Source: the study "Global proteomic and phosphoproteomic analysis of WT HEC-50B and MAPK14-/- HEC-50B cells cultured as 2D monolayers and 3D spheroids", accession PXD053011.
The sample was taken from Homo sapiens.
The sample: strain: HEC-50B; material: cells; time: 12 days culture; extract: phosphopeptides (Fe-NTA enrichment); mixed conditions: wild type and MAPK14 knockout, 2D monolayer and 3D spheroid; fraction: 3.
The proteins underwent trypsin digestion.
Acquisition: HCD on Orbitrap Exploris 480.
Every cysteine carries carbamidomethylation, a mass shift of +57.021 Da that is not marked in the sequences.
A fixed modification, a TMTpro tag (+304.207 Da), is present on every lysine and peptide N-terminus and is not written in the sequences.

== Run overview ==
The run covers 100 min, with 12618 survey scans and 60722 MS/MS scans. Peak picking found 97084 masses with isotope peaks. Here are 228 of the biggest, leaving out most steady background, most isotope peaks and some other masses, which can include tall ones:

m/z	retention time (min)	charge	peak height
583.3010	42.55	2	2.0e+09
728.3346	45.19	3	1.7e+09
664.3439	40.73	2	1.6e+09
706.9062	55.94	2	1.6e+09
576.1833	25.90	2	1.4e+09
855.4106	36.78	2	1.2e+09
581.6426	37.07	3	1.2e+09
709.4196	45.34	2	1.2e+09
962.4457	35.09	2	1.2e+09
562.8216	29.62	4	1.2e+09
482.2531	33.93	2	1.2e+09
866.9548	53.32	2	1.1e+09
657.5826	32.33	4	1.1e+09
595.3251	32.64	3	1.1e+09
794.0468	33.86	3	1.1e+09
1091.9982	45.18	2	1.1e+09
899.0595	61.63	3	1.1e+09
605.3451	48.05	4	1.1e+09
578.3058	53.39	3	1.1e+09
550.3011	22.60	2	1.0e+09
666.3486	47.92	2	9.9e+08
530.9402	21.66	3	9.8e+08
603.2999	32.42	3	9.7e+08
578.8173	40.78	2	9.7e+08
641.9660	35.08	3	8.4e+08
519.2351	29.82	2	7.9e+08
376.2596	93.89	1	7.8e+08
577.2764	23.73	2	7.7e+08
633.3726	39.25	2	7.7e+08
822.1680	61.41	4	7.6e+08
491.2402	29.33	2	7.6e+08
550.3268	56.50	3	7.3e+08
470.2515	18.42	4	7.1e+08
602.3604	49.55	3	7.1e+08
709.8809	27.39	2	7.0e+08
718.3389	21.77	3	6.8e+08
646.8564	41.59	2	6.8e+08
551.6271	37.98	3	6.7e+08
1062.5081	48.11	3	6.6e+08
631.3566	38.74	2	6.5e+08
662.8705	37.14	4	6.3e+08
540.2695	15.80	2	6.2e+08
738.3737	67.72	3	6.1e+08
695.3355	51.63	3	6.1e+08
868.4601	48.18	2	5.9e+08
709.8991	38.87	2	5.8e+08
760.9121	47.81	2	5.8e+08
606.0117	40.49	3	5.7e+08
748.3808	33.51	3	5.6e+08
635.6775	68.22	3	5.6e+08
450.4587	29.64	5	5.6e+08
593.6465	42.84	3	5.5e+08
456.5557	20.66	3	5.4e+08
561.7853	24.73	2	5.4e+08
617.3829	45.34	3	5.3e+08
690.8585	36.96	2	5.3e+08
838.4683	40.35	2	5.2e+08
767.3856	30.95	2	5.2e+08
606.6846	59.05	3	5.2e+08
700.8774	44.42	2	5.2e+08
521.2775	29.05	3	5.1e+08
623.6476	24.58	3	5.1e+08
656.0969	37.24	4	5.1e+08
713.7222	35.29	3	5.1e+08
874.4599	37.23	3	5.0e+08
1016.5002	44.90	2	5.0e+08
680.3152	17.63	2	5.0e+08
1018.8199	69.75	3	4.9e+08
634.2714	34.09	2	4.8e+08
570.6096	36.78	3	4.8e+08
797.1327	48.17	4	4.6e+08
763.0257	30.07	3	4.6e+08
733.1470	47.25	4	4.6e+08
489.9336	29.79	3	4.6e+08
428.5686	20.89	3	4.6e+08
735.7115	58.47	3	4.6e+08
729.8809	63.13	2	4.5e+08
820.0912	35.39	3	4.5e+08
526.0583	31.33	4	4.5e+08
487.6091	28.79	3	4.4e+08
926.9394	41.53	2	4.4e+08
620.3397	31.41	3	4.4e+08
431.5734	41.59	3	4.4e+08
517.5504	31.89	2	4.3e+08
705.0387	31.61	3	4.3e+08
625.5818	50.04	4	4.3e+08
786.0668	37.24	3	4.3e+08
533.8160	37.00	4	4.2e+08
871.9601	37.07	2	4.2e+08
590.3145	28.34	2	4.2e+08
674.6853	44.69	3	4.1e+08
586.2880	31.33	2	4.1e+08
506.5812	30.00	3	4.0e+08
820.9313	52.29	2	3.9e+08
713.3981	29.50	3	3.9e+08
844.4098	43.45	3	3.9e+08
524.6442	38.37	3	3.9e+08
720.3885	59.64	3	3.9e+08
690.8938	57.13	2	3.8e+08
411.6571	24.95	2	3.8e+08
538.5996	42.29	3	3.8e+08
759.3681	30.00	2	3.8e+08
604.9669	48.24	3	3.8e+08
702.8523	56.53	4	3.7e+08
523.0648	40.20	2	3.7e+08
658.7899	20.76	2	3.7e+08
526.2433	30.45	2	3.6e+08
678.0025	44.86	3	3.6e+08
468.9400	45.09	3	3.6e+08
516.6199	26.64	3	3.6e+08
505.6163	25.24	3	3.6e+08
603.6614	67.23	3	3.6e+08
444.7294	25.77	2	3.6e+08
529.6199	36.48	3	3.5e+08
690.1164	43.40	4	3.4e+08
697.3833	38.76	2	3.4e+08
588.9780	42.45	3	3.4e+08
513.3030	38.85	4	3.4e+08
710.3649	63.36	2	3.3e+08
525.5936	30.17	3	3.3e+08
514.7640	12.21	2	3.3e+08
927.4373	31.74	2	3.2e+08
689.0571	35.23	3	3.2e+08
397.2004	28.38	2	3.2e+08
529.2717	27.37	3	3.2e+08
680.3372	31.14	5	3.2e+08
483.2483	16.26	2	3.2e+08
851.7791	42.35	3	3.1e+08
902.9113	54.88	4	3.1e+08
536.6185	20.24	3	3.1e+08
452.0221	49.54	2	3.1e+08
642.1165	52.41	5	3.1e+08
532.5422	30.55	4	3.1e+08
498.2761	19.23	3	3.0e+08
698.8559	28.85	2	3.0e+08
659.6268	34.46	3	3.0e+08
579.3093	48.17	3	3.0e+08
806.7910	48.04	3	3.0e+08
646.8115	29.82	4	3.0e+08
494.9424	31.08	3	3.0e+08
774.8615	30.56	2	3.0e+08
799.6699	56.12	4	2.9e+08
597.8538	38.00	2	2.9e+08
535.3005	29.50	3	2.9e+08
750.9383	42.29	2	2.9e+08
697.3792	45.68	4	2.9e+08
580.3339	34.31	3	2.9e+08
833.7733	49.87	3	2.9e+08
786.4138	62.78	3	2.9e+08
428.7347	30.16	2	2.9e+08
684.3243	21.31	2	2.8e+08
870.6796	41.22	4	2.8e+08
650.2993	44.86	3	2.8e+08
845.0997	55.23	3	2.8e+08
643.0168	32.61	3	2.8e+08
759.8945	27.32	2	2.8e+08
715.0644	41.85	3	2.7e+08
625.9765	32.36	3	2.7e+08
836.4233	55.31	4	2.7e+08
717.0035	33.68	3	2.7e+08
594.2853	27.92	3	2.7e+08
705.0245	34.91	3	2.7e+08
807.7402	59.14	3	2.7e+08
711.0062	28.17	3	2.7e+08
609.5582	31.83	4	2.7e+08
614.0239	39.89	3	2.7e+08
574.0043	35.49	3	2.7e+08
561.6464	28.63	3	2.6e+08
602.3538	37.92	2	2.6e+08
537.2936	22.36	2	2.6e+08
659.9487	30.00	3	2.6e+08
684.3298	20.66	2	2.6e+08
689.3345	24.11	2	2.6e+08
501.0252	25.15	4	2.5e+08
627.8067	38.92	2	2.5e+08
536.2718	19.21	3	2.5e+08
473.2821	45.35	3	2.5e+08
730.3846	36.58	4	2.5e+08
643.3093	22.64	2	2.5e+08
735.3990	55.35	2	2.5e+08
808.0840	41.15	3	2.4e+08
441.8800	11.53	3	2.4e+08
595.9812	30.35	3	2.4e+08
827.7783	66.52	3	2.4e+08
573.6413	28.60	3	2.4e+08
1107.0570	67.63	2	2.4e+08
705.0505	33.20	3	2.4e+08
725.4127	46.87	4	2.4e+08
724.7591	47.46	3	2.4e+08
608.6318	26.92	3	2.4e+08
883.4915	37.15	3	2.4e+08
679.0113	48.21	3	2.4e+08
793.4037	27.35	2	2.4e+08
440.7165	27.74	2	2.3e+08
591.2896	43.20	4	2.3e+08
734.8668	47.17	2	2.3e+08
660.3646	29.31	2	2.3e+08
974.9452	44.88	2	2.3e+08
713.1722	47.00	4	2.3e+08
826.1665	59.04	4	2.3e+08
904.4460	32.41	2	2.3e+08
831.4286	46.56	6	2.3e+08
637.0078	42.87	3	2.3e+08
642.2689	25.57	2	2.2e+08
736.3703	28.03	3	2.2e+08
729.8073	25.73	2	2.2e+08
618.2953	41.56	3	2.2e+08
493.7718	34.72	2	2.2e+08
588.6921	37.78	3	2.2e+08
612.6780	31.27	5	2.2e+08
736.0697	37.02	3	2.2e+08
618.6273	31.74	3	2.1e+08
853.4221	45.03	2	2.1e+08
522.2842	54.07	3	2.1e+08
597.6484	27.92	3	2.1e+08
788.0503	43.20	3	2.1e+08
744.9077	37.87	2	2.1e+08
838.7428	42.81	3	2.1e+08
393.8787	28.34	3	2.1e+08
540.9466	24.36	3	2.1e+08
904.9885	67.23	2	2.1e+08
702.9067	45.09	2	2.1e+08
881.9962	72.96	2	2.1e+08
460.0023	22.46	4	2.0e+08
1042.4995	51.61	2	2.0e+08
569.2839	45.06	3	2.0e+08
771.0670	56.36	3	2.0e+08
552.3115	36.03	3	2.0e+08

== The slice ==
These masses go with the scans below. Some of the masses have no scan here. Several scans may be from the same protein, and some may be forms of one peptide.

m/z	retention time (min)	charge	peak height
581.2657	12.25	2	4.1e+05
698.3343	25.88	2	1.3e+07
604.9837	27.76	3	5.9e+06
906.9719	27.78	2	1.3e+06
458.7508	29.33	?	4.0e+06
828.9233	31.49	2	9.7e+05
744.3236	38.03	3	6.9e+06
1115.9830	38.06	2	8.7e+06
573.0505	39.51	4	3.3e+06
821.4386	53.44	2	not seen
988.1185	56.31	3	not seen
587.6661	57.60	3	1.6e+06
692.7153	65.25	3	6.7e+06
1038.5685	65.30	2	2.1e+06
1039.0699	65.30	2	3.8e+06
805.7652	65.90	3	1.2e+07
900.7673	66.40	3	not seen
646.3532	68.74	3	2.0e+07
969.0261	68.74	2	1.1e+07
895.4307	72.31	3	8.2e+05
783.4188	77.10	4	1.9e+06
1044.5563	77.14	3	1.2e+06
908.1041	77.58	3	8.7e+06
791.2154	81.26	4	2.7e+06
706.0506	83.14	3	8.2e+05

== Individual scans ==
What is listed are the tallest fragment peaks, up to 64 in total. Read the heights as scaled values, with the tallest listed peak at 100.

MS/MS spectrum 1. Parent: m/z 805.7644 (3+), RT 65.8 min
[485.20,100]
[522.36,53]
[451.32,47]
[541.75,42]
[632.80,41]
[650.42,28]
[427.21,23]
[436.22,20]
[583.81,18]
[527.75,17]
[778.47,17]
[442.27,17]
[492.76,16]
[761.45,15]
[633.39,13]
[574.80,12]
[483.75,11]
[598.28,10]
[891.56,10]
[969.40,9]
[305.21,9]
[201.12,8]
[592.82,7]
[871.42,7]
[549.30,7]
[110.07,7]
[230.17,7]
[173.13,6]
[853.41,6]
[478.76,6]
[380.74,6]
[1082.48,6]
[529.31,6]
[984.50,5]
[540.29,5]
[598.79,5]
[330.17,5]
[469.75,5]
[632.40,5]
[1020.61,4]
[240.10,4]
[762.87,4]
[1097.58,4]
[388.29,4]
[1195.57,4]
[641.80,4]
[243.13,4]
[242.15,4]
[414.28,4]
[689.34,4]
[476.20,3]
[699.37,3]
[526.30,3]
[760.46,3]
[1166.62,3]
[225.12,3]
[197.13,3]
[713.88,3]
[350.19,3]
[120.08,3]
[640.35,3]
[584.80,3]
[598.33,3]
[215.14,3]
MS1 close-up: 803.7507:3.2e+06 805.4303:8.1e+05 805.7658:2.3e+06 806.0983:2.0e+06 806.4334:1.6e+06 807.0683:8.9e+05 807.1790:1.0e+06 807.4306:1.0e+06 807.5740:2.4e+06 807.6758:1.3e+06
Likeliest peptide: HSS(ph)TGDLLSLELQQAK
Confidence: 60%
Could also be: HSST(ph)GDLLSLELQQAK 35%
Fragment annotation (first sequence):
110.07	imm. H
173.13	internal LS-CO
201.12	internal LS
215.14	internal LE-CO
225.12	internal LE-H2O
242.15	internal LQ
243.13	internal LE
305.21	tag ion
330.17	internal SLE
350.19	b4-H3PO4++
414.28	a1
436.22	b6-H3PO4++
442.27	b1
451.32	y1
476.20	b6-H2O++
485.20	b6++
492.76	b7-H3PO4++
522.36	y2
529.31	b2
541.75	b7++
549.30	b8-H3PO4++
592.82	b9-H3PO4++
598.33	b3-H3PO4
632.40	y3-H2O
632.80	b9-H2O++
633.39	y3-NH3
641.80	b9++
650.42	y3
689.34	b10-H2O++
699.37	b4-H3PO4
713.88	b11-H3PO4++
760.46	y4-H2O
761.45	y4-NH3
762.87	b11++
778.47	y4
871.42	b6-H3PO4
891.56	y5
969.40	b6
984.50	b7-H3PO4
1020.61	y6
1082.48	b7
1097.58	b8-H3PO4
1195.57	b8

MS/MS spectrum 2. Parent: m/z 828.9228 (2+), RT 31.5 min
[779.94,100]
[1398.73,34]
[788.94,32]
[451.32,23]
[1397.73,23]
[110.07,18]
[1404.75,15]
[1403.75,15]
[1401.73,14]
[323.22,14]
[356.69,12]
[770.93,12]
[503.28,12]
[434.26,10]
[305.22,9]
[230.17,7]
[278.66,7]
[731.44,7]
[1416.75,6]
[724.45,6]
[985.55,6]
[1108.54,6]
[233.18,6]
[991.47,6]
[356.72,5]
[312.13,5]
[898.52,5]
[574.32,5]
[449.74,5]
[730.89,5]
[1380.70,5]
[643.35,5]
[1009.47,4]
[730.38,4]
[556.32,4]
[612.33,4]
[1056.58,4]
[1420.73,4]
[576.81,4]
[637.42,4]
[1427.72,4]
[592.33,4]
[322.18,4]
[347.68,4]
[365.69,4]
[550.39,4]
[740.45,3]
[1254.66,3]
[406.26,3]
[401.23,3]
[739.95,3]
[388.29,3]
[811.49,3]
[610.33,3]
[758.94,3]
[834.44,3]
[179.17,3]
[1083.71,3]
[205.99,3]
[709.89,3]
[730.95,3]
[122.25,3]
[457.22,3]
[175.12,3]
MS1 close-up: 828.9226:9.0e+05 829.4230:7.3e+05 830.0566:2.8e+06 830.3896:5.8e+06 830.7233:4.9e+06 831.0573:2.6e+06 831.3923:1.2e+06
Likeliest peptide: ES(ph)ASSSSSVK
Confidence: 98%
Fragment annotation:
305.22	tag ion
406.26	a1
434.26	b1
451.32	y1
503.28	b2-H3PO4
550.39	y2
574.32	b3-H3PO4
637.42	y3
724.45	y4
779.94	prec-H3PO4++
811.49	y5
898.52	y6
985.55	y7
1009.47	b8-H3PO4
1056.58	y8
1108.54	b9-H3PO4

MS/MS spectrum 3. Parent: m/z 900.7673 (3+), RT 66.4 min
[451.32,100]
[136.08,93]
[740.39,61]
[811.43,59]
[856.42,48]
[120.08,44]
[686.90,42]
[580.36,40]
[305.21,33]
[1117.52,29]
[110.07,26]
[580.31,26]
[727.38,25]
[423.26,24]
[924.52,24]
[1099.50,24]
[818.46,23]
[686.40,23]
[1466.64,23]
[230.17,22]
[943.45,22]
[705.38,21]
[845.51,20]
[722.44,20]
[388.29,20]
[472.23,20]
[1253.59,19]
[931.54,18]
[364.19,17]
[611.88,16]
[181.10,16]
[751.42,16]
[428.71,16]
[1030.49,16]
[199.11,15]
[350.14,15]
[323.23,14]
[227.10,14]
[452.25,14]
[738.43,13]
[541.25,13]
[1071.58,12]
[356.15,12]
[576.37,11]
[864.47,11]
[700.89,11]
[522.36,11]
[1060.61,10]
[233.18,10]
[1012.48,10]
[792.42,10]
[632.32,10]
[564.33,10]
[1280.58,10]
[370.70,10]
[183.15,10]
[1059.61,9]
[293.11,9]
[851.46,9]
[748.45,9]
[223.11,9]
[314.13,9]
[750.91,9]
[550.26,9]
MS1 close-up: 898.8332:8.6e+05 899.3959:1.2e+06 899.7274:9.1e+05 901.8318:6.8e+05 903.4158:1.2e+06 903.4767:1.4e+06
Likeliest peptide: M(ox)QFESSSYEGYFLACEK
Confidence: 99%
Fragment annotation:
120.08	imm. F
136.08	imm. Y
293.11	internal YE
305.21	tag ion
350.14	internal YEG
370.70	y3++
451.32	y1
452.25	b1
580.31	b2
580.36	y2
727.38	b3
740.39	y3
792.42	b4-CH4SO
811.43	y4
856.42	b4
924.52	y5
943.45	b5
1012.48	b6-H2O
1030.49	b6
1071.58	y6
1099.50	b7-H2O
1117.52	b7
1280.58	b8
1466.64	b10

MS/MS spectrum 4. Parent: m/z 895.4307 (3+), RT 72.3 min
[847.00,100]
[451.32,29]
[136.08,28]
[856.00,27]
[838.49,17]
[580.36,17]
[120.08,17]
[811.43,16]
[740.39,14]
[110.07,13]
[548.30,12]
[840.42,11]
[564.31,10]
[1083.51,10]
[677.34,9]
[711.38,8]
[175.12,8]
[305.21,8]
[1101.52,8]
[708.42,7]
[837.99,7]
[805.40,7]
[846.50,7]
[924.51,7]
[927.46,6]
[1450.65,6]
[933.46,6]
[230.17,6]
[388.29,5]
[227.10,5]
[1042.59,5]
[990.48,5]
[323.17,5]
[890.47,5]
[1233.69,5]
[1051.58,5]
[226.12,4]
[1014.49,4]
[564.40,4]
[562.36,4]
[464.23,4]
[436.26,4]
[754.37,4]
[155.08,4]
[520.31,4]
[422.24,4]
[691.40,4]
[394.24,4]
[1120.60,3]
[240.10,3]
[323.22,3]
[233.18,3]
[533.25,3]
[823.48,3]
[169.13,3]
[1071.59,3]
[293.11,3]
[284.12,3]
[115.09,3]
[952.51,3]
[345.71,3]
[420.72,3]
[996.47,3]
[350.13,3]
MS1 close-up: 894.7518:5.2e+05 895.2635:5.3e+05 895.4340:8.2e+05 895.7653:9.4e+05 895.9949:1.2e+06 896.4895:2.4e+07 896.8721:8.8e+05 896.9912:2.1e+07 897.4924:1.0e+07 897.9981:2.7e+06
Against scan 3, the neutral mass is about 16.01 Da lighter. Recurring here: scan 3's y1, y2, y3, y4, y5 and y6. Moved by the same mass: that scan's b3 to 711.38, b4 to 840.42, b5 to 927.46, b6 to 1014.49, b7 to 1101.52.
Likeliest peptide: MQFESSSYEGYFLACEK
Confidence: 99%
Fragment annotation:
120.08	imm. F
136.08	imm. Y
305.21	tag ion
350.13	internal YEG
436.26	b1
451.32	y1
562.36	y2-H2O
564.31	b2
580.36	y2
711.38	b3
740.39	y3
811.43	y4
840.42	b4
924.51	y5
927.46	b5
1014.49	b6
1071.59	y6
1083.51	b7-H2O
1101.52	b7
1450.65	b10

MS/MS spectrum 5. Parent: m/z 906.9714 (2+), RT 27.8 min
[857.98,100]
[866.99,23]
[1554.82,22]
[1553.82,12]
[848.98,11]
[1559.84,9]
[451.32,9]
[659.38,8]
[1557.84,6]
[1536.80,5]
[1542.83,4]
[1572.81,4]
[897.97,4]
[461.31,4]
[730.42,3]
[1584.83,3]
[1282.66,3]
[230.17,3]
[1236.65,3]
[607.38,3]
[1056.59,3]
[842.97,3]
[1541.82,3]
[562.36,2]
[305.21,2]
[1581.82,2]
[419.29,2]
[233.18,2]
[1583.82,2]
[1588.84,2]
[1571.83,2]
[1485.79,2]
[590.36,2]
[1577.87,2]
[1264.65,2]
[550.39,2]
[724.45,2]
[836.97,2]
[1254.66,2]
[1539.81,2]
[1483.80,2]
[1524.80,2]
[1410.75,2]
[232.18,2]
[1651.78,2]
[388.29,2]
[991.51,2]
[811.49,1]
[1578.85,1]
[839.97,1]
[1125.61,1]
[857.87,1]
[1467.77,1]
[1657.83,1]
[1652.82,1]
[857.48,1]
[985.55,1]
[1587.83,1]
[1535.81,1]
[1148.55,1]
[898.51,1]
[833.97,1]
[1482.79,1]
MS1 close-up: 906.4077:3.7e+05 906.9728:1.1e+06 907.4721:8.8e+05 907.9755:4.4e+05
Relative to scan 2, this peptide measures about 156.10 Da heavier. The peaks in common include that scan's y1, y2, y4, y5, y7 and y8. Shifted by that mass: that scan's b1 to 590.36 (b2 here).
Likeliest peptide: RES(ph)ASSSSSVK
Confidence: 99%
Fragment annotation:
305.21	tag ion
451.32	y1
461.31	b1
550.39	y2
562.36	a2
590.36	b2
659.38	b3-H3PO4
724.45	y4
730.42	b4-H3PO4
811.49	y5
857.98	prec-H3PO4++
897.97	prec-H2O++
985.55	y7
991.51	b7-H3PO4
1056.59	y8
1125.61	y9-H3PO4
1254.66	y10-H3PO4
1264.65	b10-H3PO4

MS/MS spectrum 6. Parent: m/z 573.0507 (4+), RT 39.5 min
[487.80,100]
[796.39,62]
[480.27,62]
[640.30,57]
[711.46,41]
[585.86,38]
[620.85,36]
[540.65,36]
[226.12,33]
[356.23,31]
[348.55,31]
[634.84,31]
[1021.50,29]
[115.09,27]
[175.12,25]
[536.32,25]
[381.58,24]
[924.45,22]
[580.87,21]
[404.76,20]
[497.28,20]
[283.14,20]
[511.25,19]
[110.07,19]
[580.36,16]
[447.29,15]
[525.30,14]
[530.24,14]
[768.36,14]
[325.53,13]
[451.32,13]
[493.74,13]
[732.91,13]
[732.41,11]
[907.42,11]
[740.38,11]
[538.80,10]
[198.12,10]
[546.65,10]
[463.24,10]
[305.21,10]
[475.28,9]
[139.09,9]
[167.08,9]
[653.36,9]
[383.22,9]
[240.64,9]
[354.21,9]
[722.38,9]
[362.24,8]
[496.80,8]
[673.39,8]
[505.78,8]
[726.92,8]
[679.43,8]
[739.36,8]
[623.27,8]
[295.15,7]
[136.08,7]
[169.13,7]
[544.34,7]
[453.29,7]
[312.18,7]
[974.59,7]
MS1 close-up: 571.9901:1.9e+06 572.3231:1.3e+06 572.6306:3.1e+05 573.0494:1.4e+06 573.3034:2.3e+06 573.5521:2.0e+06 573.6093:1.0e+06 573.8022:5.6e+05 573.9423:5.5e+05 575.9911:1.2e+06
Likeliest peptide: RLHPPS(ph)PVPQGVCPAHR
Confidence: 99%
Fragment annotation:
110.07	imm. H
175.12	y1
198.12	internal PQ-CO
226.12	internal PQ
240.64	y4++
283.14	internal PQG
295.15	y2-NH3
305.21	tag ion
312.18	y2
356.23	b3++
383.22	y3
404.76	b4++
453.29	b5++
463.24	y4-NH3
480.27	y4
487.80	b6-H3PO4++
511.25	y9++
536.32	b7-H3PO4++
585.86	b8-H3PO4++
623.27	y5-NH3
634.84	b8++
640.30	y5
711.46	b3
726.92	b11-H3PO4++
739.36	y6
796.39	y7
907.42	y8-NH3
924.45	y8
974.59	b6-H3PO4
1021.50	y9

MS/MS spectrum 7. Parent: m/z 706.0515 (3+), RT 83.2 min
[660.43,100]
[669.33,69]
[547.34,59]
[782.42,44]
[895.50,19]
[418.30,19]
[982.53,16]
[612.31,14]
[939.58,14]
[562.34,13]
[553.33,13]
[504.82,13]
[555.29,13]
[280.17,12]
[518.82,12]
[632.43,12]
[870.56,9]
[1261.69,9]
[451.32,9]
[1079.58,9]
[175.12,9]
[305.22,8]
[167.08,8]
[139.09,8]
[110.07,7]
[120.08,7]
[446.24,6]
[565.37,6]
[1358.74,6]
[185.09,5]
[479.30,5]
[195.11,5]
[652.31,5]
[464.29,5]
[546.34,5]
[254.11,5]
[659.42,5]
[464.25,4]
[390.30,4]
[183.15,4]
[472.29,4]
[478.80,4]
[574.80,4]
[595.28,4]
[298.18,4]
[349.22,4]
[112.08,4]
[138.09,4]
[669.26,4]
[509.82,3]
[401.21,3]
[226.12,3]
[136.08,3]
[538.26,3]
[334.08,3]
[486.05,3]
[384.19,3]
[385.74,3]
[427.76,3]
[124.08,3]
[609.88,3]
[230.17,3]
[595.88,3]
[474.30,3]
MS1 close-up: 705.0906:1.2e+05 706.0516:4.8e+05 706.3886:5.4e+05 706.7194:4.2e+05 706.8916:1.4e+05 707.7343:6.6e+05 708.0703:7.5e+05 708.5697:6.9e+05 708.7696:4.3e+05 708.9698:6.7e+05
Likeliest peptide: LELPLS(ph)PSLLGGPGPER
Confidence: 99%
Fragment annotation:
167.08	internal PS-H2O
175.12	y1
185.09	internal PS
280.17	internal PSL-H2O
298.18	internal PSL
305.22	tag ion
384.19	y3-NH3
390.30	a1
401.21	y3
418.30	b1
538.26	y5-NH3
547.34	b2
555.29	y5
574.80	y12-H3PO4++
595.28	y6-NH3
612.31	y6
632.43	a3
652.31	y7-NH3
660.43	b3
669.33	y7
782.42	y8
870.56	b5
895.50	y9
939.58	b6-H3PO4
982.53	y10
1079.58	y11
1261.69	y13-H3PO4
1358.74	y14-H3PO4

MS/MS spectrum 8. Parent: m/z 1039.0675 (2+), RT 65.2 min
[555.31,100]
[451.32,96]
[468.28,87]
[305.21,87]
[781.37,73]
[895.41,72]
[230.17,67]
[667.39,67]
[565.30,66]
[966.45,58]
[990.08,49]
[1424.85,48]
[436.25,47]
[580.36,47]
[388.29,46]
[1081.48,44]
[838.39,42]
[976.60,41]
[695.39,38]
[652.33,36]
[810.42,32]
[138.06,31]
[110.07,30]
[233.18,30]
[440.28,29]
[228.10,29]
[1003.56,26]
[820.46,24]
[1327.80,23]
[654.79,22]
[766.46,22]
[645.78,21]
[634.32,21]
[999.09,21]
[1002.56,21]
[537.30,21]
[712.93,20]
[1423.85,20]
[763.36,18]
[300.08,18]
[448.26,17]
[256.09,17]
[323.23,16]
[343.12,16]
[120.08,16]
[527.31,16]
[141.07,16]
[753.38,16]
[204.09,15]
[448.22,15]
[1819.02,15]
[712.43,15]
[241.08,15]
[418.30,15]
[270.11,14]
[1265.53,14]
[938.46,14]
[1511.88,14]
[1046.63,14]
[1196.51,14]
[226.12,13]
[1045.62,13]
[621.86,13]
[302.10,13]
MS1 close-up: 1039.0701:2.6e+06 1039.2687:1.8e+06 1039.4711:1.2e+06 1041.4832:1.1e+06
Likeliest peptide: YSPPAIS(ph)PLVSEK picked at isotope +1
Confidence: 99%
Fragment annotation:
305.21	tag ion
440.28	a1
451.32	y1
468.28	b1
527.31	a2
537.30	b2-H2O
555.31	b2
580.36	y2
667.39	y3
712.43	y11-H3PO4++
712.93	y11-H3PO4++ M+1
766.46	y4
820.46	b5
976.60	y6
1002.56	b7-H3PO4
1003.56	b7-H3PO4 M+1
1045.62	y7-H3PO4
1046.63	y7-H3PO4 M+1
1423.85	y11-H3PO4
1424.85	y11-H3PO4 M+1

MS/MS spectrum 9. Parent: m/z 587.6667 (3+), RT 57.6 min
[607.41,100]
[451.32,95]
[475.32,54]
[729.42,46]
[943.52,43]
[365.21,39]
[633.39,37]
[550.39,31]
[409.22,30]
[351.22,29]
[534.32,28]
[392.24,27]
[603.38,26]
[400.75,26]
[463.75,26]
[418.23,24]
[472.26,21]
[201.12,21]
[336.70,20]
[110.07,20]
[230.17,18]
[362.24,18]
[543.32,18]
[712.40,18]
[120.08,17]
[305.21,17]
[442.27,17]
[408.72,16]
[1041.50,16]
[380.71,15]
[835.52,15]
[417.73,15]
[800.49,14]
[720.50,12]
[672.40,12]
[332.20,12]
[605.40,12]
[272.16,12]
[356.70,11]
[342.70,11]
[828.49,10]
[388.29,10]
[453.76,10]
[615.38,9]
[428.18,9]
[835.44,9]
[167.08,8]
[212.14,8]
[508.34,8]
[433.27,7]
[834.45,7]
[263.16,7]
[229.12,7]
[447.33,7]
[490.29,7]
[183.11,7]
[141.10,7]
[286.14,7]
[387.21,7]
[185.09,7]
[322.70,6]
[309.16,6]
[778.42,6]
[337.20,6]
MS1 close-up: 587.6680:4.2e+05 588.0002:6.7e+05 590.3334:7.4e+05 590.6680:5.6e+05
Likeliest peptide: GLQS(ph)GVDIGVK
Confidence: 99%
Fragment annotation:
286.14	internal DIG
305.21	tag ion
362.24	b1
447.33	a2
451.32	y1
475.32	b2
550.39	y2
603.38	b3
607.41	y3
672.40	b4-H3PO4
720.50	y4
729.42	b5-H3PO4
828.49	b6-H3PO4
835.52	y5
943.52	b7-H3PO4
1041.50	b7

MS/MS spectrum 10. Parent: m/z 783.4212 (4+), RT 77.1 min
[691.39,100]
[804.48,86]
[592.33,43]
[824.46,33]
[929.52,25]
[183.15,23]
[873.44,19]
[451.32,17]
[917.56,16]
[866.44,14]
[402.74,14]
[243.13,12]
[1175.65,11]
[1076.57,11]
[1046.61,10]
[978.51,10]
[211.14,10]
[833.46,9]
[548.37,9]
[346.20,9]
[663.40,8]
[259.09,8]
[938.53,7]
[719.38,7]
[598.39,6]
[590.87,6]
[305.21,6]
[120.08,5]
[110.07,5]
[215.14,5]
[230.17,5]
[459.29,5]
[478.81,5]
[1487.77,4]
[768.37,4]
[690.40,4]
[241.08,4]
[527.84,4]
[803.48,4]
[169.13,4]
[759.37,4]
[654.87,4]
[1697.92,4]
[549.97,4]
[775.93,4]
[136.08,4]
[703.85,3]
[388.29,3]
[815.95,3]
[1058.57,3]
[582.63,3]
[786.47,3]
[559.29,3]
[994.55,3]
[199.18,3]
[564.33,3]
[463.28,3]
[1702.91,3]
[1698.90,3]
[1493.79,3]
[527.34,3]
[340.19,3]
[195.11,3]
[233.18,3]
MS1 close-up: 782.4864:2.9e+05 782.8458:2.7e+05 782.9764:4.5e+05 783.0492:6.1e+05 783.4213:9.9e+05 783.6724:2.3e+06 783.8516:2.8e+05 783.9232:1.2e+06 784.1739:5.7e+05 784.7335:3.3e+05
Likeliest peptide: GTEVLLEEPLPLETARES(ph)PSFK
Confidence: 75%
Could also be: GTEVLLEEPLPLETARESPS(ph)FK 15%; GTEVLLEEPLPLET(ph)ARESPSFK 5%
Fragment annotation (first sequence):
120.08	imm. F
183.15	internal PL-CO
211.14	internal PL
215.14	internal LE-CO
241.08	internal EE-H2O
243.13	internal LE
259.09	internal EE
305.21	tag ion
340.19	internal EPL
451.32	y1
463.28	b2
564.33	a3
582.63	y12+++
592.33	b3
598.39	y2
654.87	y9-H3PO4++
663.40	a4
691.39	b4
703.85	y9++
719.38	y10-H3PO4++
759.37	y10-H2O++
768.37	y10++
775.93	y11-H3PO4++
786.47	b5-H2O
804.48	b5
824.46	y12-H3PO4++
873.44	y12++
917.56	b6
929.52	y14-H3PO4++
978.51	y14++
1046.61	b7
1058.57	y16-H3PO4++
1175.65	b8

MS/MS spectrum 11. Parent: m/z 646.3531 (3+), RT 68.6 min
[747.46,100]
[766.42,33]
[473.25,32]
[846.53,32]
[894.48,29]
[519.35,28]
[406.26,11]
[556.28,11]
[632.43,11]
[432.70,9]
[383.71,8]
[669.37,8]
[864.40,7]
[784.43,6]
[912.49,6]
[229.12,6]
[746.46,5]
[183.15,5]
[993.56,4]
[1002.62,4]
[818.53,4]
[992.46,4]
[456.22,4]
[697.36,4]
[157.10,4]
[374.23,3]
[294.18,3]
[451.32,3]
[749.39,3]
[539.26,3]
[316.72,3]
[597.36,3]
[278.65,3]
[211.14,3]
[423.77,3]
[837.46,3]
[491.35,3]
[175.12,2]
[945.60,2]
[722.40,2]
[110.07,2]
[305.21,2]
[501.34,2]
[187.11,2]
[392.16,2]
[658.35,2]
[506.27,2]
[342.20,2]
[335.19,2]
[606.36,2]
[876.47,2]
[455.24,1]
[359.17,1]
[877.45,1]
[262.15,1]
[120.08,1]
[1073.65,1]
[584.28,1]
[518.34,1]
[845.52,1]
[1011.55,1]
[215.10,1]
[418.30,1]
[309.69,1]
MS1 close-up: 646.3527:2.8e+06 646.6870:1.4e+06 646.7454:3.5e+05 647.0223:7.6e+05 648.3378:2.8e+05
Likeliest peptide: TIIDVVGAPLT(ph)PNSR
Confidence: 99%
Fragment annotation:
157.10	internal VG
175.12	y1
183.15	internal PL-CO
187.11	internal DV-CO
211.14	internal PL
215.10	internal DV
229.12	internal ID
262.15	y2
278.65	y5-H3PO4++
305.21	tag ion
335.19	y6-H3PO4++
342.20	internal IID
359.17	y3-NH3
383.71	y7-H3PO4++
392.16	internal PLT(ph)
406.26	b1
432.70	y7++
455.24	y4-H2O
456.22	y4-NH3
473.25	y4
491.35	a2
501.34	b2-H2O
519.35	b2
556.28	y5-H3PO4
632.43	b3
669.37	y6-H3PO4
747.46	b4
766.42	y7-H3PO4
818.53	a5
837.46	y8-H3PO4
846.53	b5
864.40	y7
894.48	y9-H3PO4
945.60	b6
992.46	y9
993.56	y10-H3PO4
1002.62	b7
1073.65	b8

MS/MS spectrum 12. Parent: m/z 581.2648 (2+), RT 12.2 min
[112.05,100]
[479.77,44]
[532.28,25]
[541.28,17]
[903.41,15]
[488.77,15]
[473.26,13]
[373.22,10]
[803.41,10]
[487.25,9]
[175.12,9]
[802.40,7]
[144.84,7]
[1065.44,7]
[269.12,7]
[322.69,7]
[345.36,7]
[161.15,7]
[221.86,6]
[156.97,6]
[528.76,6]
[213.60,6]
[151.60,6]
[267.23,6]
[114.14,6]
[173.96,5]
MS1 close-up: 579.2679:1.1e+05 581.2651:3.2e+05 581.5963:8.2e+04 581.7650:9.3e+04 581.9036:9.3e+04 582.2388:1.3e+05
Likeliest peptide: no peptide assigned

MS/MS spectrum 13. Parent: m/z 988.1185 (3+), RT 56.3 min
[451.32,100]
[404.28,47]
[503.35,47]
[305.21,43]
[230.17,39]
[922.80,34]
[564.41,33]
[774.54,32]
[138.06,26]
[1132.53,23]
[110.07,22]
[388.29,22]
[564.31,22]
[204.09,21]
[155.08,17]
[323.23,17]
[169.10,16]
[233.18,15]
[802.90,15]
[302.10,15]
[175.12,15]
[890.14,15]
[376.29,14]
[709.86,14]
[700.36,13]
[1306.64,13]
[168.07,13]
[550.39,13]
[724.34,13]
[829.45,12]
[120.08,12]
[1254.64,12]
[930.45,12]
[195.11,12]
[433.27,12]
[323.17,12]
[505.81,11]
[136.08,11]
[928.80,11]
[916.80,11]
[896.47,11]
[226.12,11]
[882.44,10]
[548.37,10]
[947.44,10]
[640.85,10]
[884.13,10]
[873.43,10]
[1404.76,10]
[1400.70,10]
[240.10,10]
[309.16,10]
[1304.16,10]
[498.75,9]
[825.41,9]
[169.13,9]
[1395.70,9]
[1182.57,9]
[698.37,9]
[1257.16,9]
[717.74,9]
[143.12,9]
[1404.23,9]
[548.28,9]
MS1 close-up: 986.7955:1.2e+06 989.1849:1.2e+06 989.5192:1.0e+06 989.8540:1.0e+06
Likeliest peptide: VVPGQFDDADS(ph)S(ph)DSENRDLK
Confidence: 65%
Could also be: VVPGQFDDADS(ph)SDS(ph)ENRDLK 20%
Fragment annotation (first sequence):
120.08	imm. F
302.10	internal DDA
305.21	tag ion
376.29	a1
404.28	b1
451.32	y1
503.35	b2
564.41	y2
640.85	y8++
724.34	y9++

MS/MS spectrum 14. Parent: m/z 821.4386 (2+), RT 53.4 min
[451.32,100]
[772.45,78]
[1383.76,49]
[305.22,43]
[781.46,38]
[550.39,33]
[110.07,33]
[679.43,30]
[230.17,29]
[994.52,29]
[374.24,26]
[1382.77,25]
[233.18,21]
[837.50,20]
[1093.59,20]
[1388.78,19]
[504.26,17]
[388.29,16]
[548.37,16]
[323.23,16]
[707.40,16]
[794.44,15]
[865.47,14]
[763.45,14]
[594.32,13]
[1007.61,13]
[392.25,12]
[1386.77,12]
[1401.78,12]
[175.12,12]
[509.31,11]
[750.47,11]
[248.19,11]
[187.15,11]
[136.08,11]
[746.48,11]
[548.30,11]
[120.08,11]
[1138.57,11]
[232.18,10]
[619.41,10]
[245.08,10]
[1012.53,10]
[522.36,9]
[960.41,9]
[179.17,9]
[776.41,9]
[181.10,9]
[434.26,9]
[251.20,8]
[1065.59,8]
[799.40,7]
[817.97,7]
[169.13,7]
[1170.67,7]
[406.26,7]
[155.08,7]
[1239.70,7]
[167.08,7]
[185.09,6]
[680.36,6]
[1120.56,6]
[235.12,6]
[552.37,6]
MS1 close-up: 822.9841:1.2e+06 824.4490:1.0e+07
Likeliest peptide: S(ph)YGLSAEVK
Confidence: 99%
Fragment annotation:
136.08	imm. Y
305.22	tag ion
451.32	y1
550.39	y2
594.32	b3-H3PO4
679.43	y3
707.40	b4-H3PO4
750.47	y4
772.45	prec-H3PO4++
794.44	b5-H3PO4
837.50	y5
865.47	b6-H3PO4
994.52	b7-H3PO4
1007.61	y7
1093.59	b8-H3PO4
1170.67	y8

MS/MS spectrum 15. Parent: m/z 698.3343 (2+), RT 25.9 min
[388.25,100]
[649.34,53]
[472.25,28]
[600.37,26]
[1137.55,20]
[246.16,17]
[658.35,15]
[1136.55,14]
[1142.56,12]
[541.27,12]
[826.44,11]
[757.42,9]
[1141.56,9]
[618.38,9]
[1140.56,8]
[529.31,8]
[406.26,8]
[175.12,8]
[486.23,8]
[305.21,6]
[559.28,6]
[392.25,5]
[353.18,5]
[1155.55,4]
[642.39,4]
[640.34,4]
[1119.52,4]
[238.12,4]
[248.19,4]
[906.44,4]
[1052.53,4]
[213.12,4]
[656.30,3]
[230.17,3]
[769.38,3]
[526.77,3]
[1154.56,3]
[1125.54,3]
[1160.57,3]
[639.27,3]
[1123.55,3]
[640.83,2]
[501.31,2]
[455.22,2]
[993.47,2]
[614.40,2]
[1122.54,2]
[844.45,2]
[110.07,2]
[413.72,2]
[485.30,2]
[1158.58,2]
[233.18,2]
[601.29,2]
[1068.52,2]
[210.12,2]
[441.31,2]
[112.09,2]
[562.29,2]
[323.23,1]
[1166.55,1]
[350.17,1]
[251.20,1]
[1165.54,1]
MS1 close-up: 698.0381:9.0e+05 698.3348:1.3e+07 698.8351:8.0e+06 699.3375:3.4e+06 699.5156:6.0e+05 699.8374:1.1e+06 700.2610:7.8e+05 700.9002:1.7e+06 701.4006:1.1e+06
Likeliest peptide: SHLDS(ph)PEAR
Confidence: 99%
Fragment annotation:
110.07	imm. H
112.09	imm. R-NH3
175.12	y1
246.16	y2
305.21	tag ion
392.25	b1
413.72	b5-H3PO4++
455.22	y4-NH3
472.25	y4
501.31	a2
526.77	b7-H3PO4++
529.31	b2
541.27	y5-H3PO4
562.29	b8-H3PO4++
614.40	a3
642.39	b3
649.34	prec-H3PO4++
656.30	y6-H3PO4
757.42	b4
769.38	y7-H3PO4
826.44	b5-H3PO4
906.44	y8-H3PO4
1052.53	b7-H3PO4

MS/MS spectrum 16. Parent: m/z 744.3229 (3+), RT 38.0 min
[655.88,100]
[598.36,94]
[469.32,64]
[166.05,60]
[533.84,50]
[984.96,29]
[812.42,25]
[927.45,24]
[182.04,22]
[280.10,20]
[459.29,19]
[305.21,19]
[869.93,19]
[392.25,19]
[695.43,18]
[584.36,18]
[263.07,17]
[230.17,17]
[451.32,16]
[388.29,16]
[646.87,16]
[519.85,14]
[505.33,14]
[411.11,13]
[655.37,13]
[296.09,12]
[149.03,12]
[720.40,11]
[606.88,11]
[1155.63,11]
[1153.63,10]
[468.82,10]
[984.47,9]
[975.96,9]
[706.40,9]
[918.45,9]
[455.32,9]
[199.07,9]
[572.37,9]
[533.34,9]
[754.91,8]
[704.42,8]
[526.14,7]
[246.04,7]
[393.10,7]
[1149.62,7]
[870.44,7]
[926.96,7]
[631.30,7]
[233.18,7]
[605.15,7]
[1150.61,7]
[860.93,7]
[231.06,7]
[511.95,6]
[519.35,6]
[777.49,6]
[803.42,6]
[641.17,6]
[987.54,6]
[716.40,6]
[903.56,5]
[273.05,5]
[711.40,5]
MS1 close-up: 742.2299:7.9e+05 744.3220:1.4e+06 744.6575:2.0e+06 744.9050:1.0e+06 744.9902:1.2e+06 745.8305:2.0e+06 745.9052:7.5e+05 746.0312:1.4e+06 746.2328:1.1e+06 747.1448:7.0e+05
Likeliest peptide: SLKEEDES(ph)DDDNM(ox)
Confidence: 99%
Fragment annotation:
166.05	y1
231.06	internal DD
263.07	y2-NH3
280.10	y2
305.21	tag ion
392.25	b1
469.32	b3++
505.33	b2
533.84	b4++
598.36	b5++
646.87	b6-H2O++
655.88	b6++
720.40	b7++
754.91	b8-H3PO4++
812.42	b9-H3PO4++
869.93	b10-H3PO4++
927.45	b11-H3PO4++
984.47	b12-H3PO4++

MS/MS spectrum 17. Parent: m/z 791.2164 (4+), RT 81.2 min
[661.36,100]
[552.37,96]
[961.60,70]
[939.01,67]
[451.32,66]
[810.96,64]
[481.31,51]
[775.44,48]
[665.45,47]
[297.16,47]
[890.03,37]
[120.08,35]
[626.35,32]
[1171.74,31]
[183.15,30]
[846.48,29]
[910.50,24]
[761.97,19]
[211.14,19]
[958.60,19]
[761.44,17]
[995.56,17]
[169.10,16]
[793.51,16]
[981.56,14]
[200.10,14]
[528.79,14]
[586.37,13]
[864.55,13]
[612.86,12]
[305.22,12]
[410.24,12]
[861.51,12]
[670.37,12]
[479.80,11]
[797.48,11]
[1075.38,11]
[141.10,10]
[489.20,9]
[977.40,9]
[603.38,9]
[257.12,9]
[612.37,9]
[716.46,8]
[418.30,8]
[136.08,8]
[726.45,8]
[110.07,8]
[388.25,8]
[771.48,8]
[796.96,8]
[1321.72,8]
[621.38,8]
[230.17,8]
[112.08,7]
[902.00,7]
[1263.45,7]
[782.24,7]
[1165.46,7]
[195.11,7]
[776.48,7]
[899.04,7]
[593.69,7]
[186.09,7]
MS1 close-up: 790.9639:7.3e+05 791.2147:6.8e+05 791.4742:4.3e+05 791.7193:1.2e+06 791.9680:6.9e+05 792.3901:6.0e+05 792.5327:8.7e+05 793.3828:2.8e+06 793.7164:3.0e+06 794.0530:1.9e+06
Likeliest peptide: unknown

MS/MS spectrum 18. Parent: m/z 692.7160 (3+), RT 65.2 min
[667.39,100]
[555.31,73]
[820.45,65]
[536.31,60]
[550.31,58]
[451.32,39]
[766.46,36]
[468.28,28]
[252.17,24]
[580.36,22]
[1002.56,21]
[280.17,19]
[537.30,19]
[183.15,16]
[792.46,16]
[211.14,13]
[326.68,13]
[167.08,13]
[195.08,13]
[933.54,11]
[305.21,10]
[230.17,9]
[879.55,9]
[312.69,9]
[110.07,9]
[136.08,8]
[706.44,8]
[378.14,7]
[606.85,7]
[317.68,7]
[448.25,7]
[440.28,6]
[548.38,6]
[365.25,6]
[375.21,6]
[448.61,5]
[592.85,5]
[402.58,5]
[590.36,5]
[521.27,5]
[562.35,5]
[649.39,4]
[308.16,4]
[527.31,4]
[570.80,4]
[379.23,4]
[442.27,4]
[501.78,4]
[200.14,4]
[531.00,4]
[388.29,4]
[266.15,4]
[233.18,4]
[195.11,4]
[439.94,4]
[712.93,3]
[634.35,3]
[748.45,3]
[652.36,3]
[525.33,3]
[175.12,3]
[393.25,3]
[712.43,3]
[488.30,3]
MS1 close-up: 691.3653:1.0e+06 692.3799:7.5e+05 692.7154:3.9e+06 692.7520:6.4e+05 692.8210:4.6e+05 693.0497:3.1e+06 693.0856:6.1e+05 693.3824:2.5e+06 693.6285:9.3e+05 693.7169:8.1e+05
Likeliest peptide: YSPPAIS(ph)PLVSEK
Confidence: 99%
Fragment annotation:
136.08	imm. Y
183.15	internal PL-CO
195.11	internal PP
211.14	internal PL
266.15	internal PPA
305.21	tag ion
378.14	internal IS(ph)P
379.23	internal PPAI
451.32	y1
468.28	b1
527.31	a2
537.30	b2-H2O
555.31	b2
562.35	y2-H2O
580.36	y2
634.35	b3-H2O
649.39	y3-H2O
652.36	b3
667.39	y3
712.43	y11-H3PO4++
712.93	y11-H3PO4++ M+1
748.45	y4-H2O
766.46	y4
792.46	a5
820.45	b5
879.55	y5
933.54	b6
1002.56	b7-H3PO4

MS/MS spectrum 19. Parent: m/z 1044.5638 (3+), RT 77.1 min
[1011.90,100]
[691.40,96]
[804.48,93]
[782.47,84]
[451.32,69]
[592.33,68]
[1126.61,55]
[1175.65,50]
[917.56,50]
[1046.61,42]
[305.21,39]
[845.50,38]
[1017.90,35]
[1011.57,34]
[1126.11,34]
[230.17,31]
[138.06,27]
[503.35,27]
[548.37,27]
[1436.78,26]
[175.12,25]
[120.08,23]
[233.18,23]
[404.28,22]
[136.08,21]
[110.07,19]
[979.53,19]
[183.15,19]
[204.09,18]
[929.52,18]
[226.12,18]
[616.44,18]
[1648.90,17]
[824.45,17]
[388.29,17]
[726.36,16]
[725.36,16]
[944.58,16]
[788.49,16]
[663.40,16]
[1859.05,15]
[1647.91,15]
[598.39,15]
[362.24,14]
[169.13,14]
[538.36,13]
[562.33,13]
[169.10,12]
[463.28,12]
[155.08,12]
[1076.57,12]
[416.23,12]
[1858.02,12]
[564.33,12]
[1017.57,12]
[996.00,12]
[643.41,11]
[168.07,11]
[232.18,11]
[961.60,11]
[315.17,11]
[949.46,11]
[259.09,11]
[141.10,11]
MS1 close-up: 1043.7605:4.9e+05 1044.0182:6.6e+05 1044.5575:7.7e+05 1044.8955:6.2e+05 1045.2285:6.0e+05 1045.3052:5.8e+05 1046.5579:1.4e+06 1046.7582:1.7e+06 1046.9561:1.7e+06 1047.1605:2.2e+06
Likeliest peptide: GTEVLLEEPLPLETARES(ph)PSFK picked at isotope +1
Confidence: 98%
Fragment annotation:
120.08	imm. F
259.09	internal EE
305.21	tag ion
362.24	b1
451.32	y1
463.28	b2
564.33	a3
592.33	b3
598.39	y2
663.40	a4
691.40	b4
782.47	y4
804.48	b5
824.45	y12-H3PO4++
917.56	b6
929.52	y14-H3PO4++
949.46	y5
1011.57	prec-H3PO4+++
1011.90	prec-H3PO4+++ M+1
1046.61	b7
1126.11	b18-H3PO4++
1126.61	b18-H3PO4++ M+1
1175.65	b8
1647.91	y12-H3PO4
1648.90	y12-H3PO4 M+1

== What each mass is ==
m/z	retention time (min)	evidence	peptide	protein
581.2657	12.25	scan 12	unknown	-
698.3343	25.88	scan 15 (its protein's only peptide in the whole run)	SHLDS(ph)PEAR	RBM42 (rests on one peptide)
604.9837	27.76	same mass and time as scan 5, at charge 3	RES(ph)ASSSSSVK	DMAP1
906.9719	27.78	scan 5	RES(ph)ASSSSSVK	DMAP1
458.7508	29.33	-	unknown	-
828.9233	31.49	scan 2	ES(ph)ASSSSSVK	DMAP1
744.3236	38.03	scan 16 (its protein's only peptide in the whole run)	SLKEEDES(ph)DDDNM(ox)	PSMA3 (rests on one peptide)
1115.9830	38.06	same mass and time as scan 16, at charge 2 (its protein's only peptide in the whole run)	SLKEEDES(ph)DDDNM(ox)	PSMA3 (rests on one peptide)
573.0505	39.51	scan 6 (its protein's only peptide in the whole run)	RLHPPS(ph)PVPQGVCPAHR	TRIM11 (rests on one peptide)
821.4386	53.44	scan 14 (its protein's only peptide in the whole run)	S(ph)YGLSAEVK	CNN2 (or a close relative) (rests on one peptide)
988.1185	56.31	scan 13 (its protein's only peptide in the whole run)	VVPGQFDDADS(ph)S(ph)DSENRDLK (site uncertain)	RIOK1 (rests on one peptide)
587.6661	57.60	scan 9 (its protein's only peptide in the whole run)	GLQS(ph)GVDIGVK	CNN2 (rests on one peptide)
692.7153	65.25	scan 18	YSPPAIS(ph)PLVSEK	USP10
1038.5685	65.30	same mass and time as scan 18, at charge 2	YSPPAIS(ph)PLVSEK	USP10
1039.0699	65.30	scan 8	YSPPAIS(ph)PLVSEK picked at isotope +1	USP10
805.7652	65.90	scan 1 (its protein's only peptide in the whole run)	HSS(ph)TGDLLSLELQQAK (site uncertain)	RC3H2 (rests on one peptide)
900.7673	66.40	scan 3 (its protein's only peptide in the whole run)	M(ox)QFESSSYEGYFLACEK	IL18 (rests on one peptide)
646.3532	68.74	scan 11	TIIDVVGAPLT(ph)PNSR	DMAP1
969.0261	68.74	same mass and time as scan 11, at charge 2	TIIDVVGAPLT(ph)PNSR	DMAP1
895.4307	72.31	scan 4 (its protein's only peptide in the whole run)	MQFESSSYEGYFLACEK	IL18 (rests on one peptide)
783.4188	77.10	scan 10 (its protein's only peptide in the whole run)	GTEVLLEEPLPLETARES(ph)PSFK (site uncertain)	ZNF263 (rests on one peptide)
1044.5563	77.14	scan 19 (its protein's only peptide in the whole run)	GTEVLLEEPLPLETARES(ph)PSFK picked at isotope +1	ZNF263 (rests on one peptide)
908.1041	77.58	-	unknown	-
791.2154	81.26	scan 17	unknown	-
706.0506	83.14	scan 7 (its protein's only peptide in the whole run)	LELPLS(ph)PSLLGGPGPER	ELK1 (rests on one peptide)

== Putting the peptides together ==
- Scans 2, 5 and 11: 3 peptides of DNA methyltransferase 1-associated protein 1 (DMAP1, Q9NPF5). These scans cover residues 435-449 and 452-462 of its 467 residues.
- Scans 9 and 14: 2 peptides of Calponin-2 (CNN2, Q99439). These scans cover residues 11-19 and 135-145 of its 309 residues. 1 of the peptides could also come from a close relative.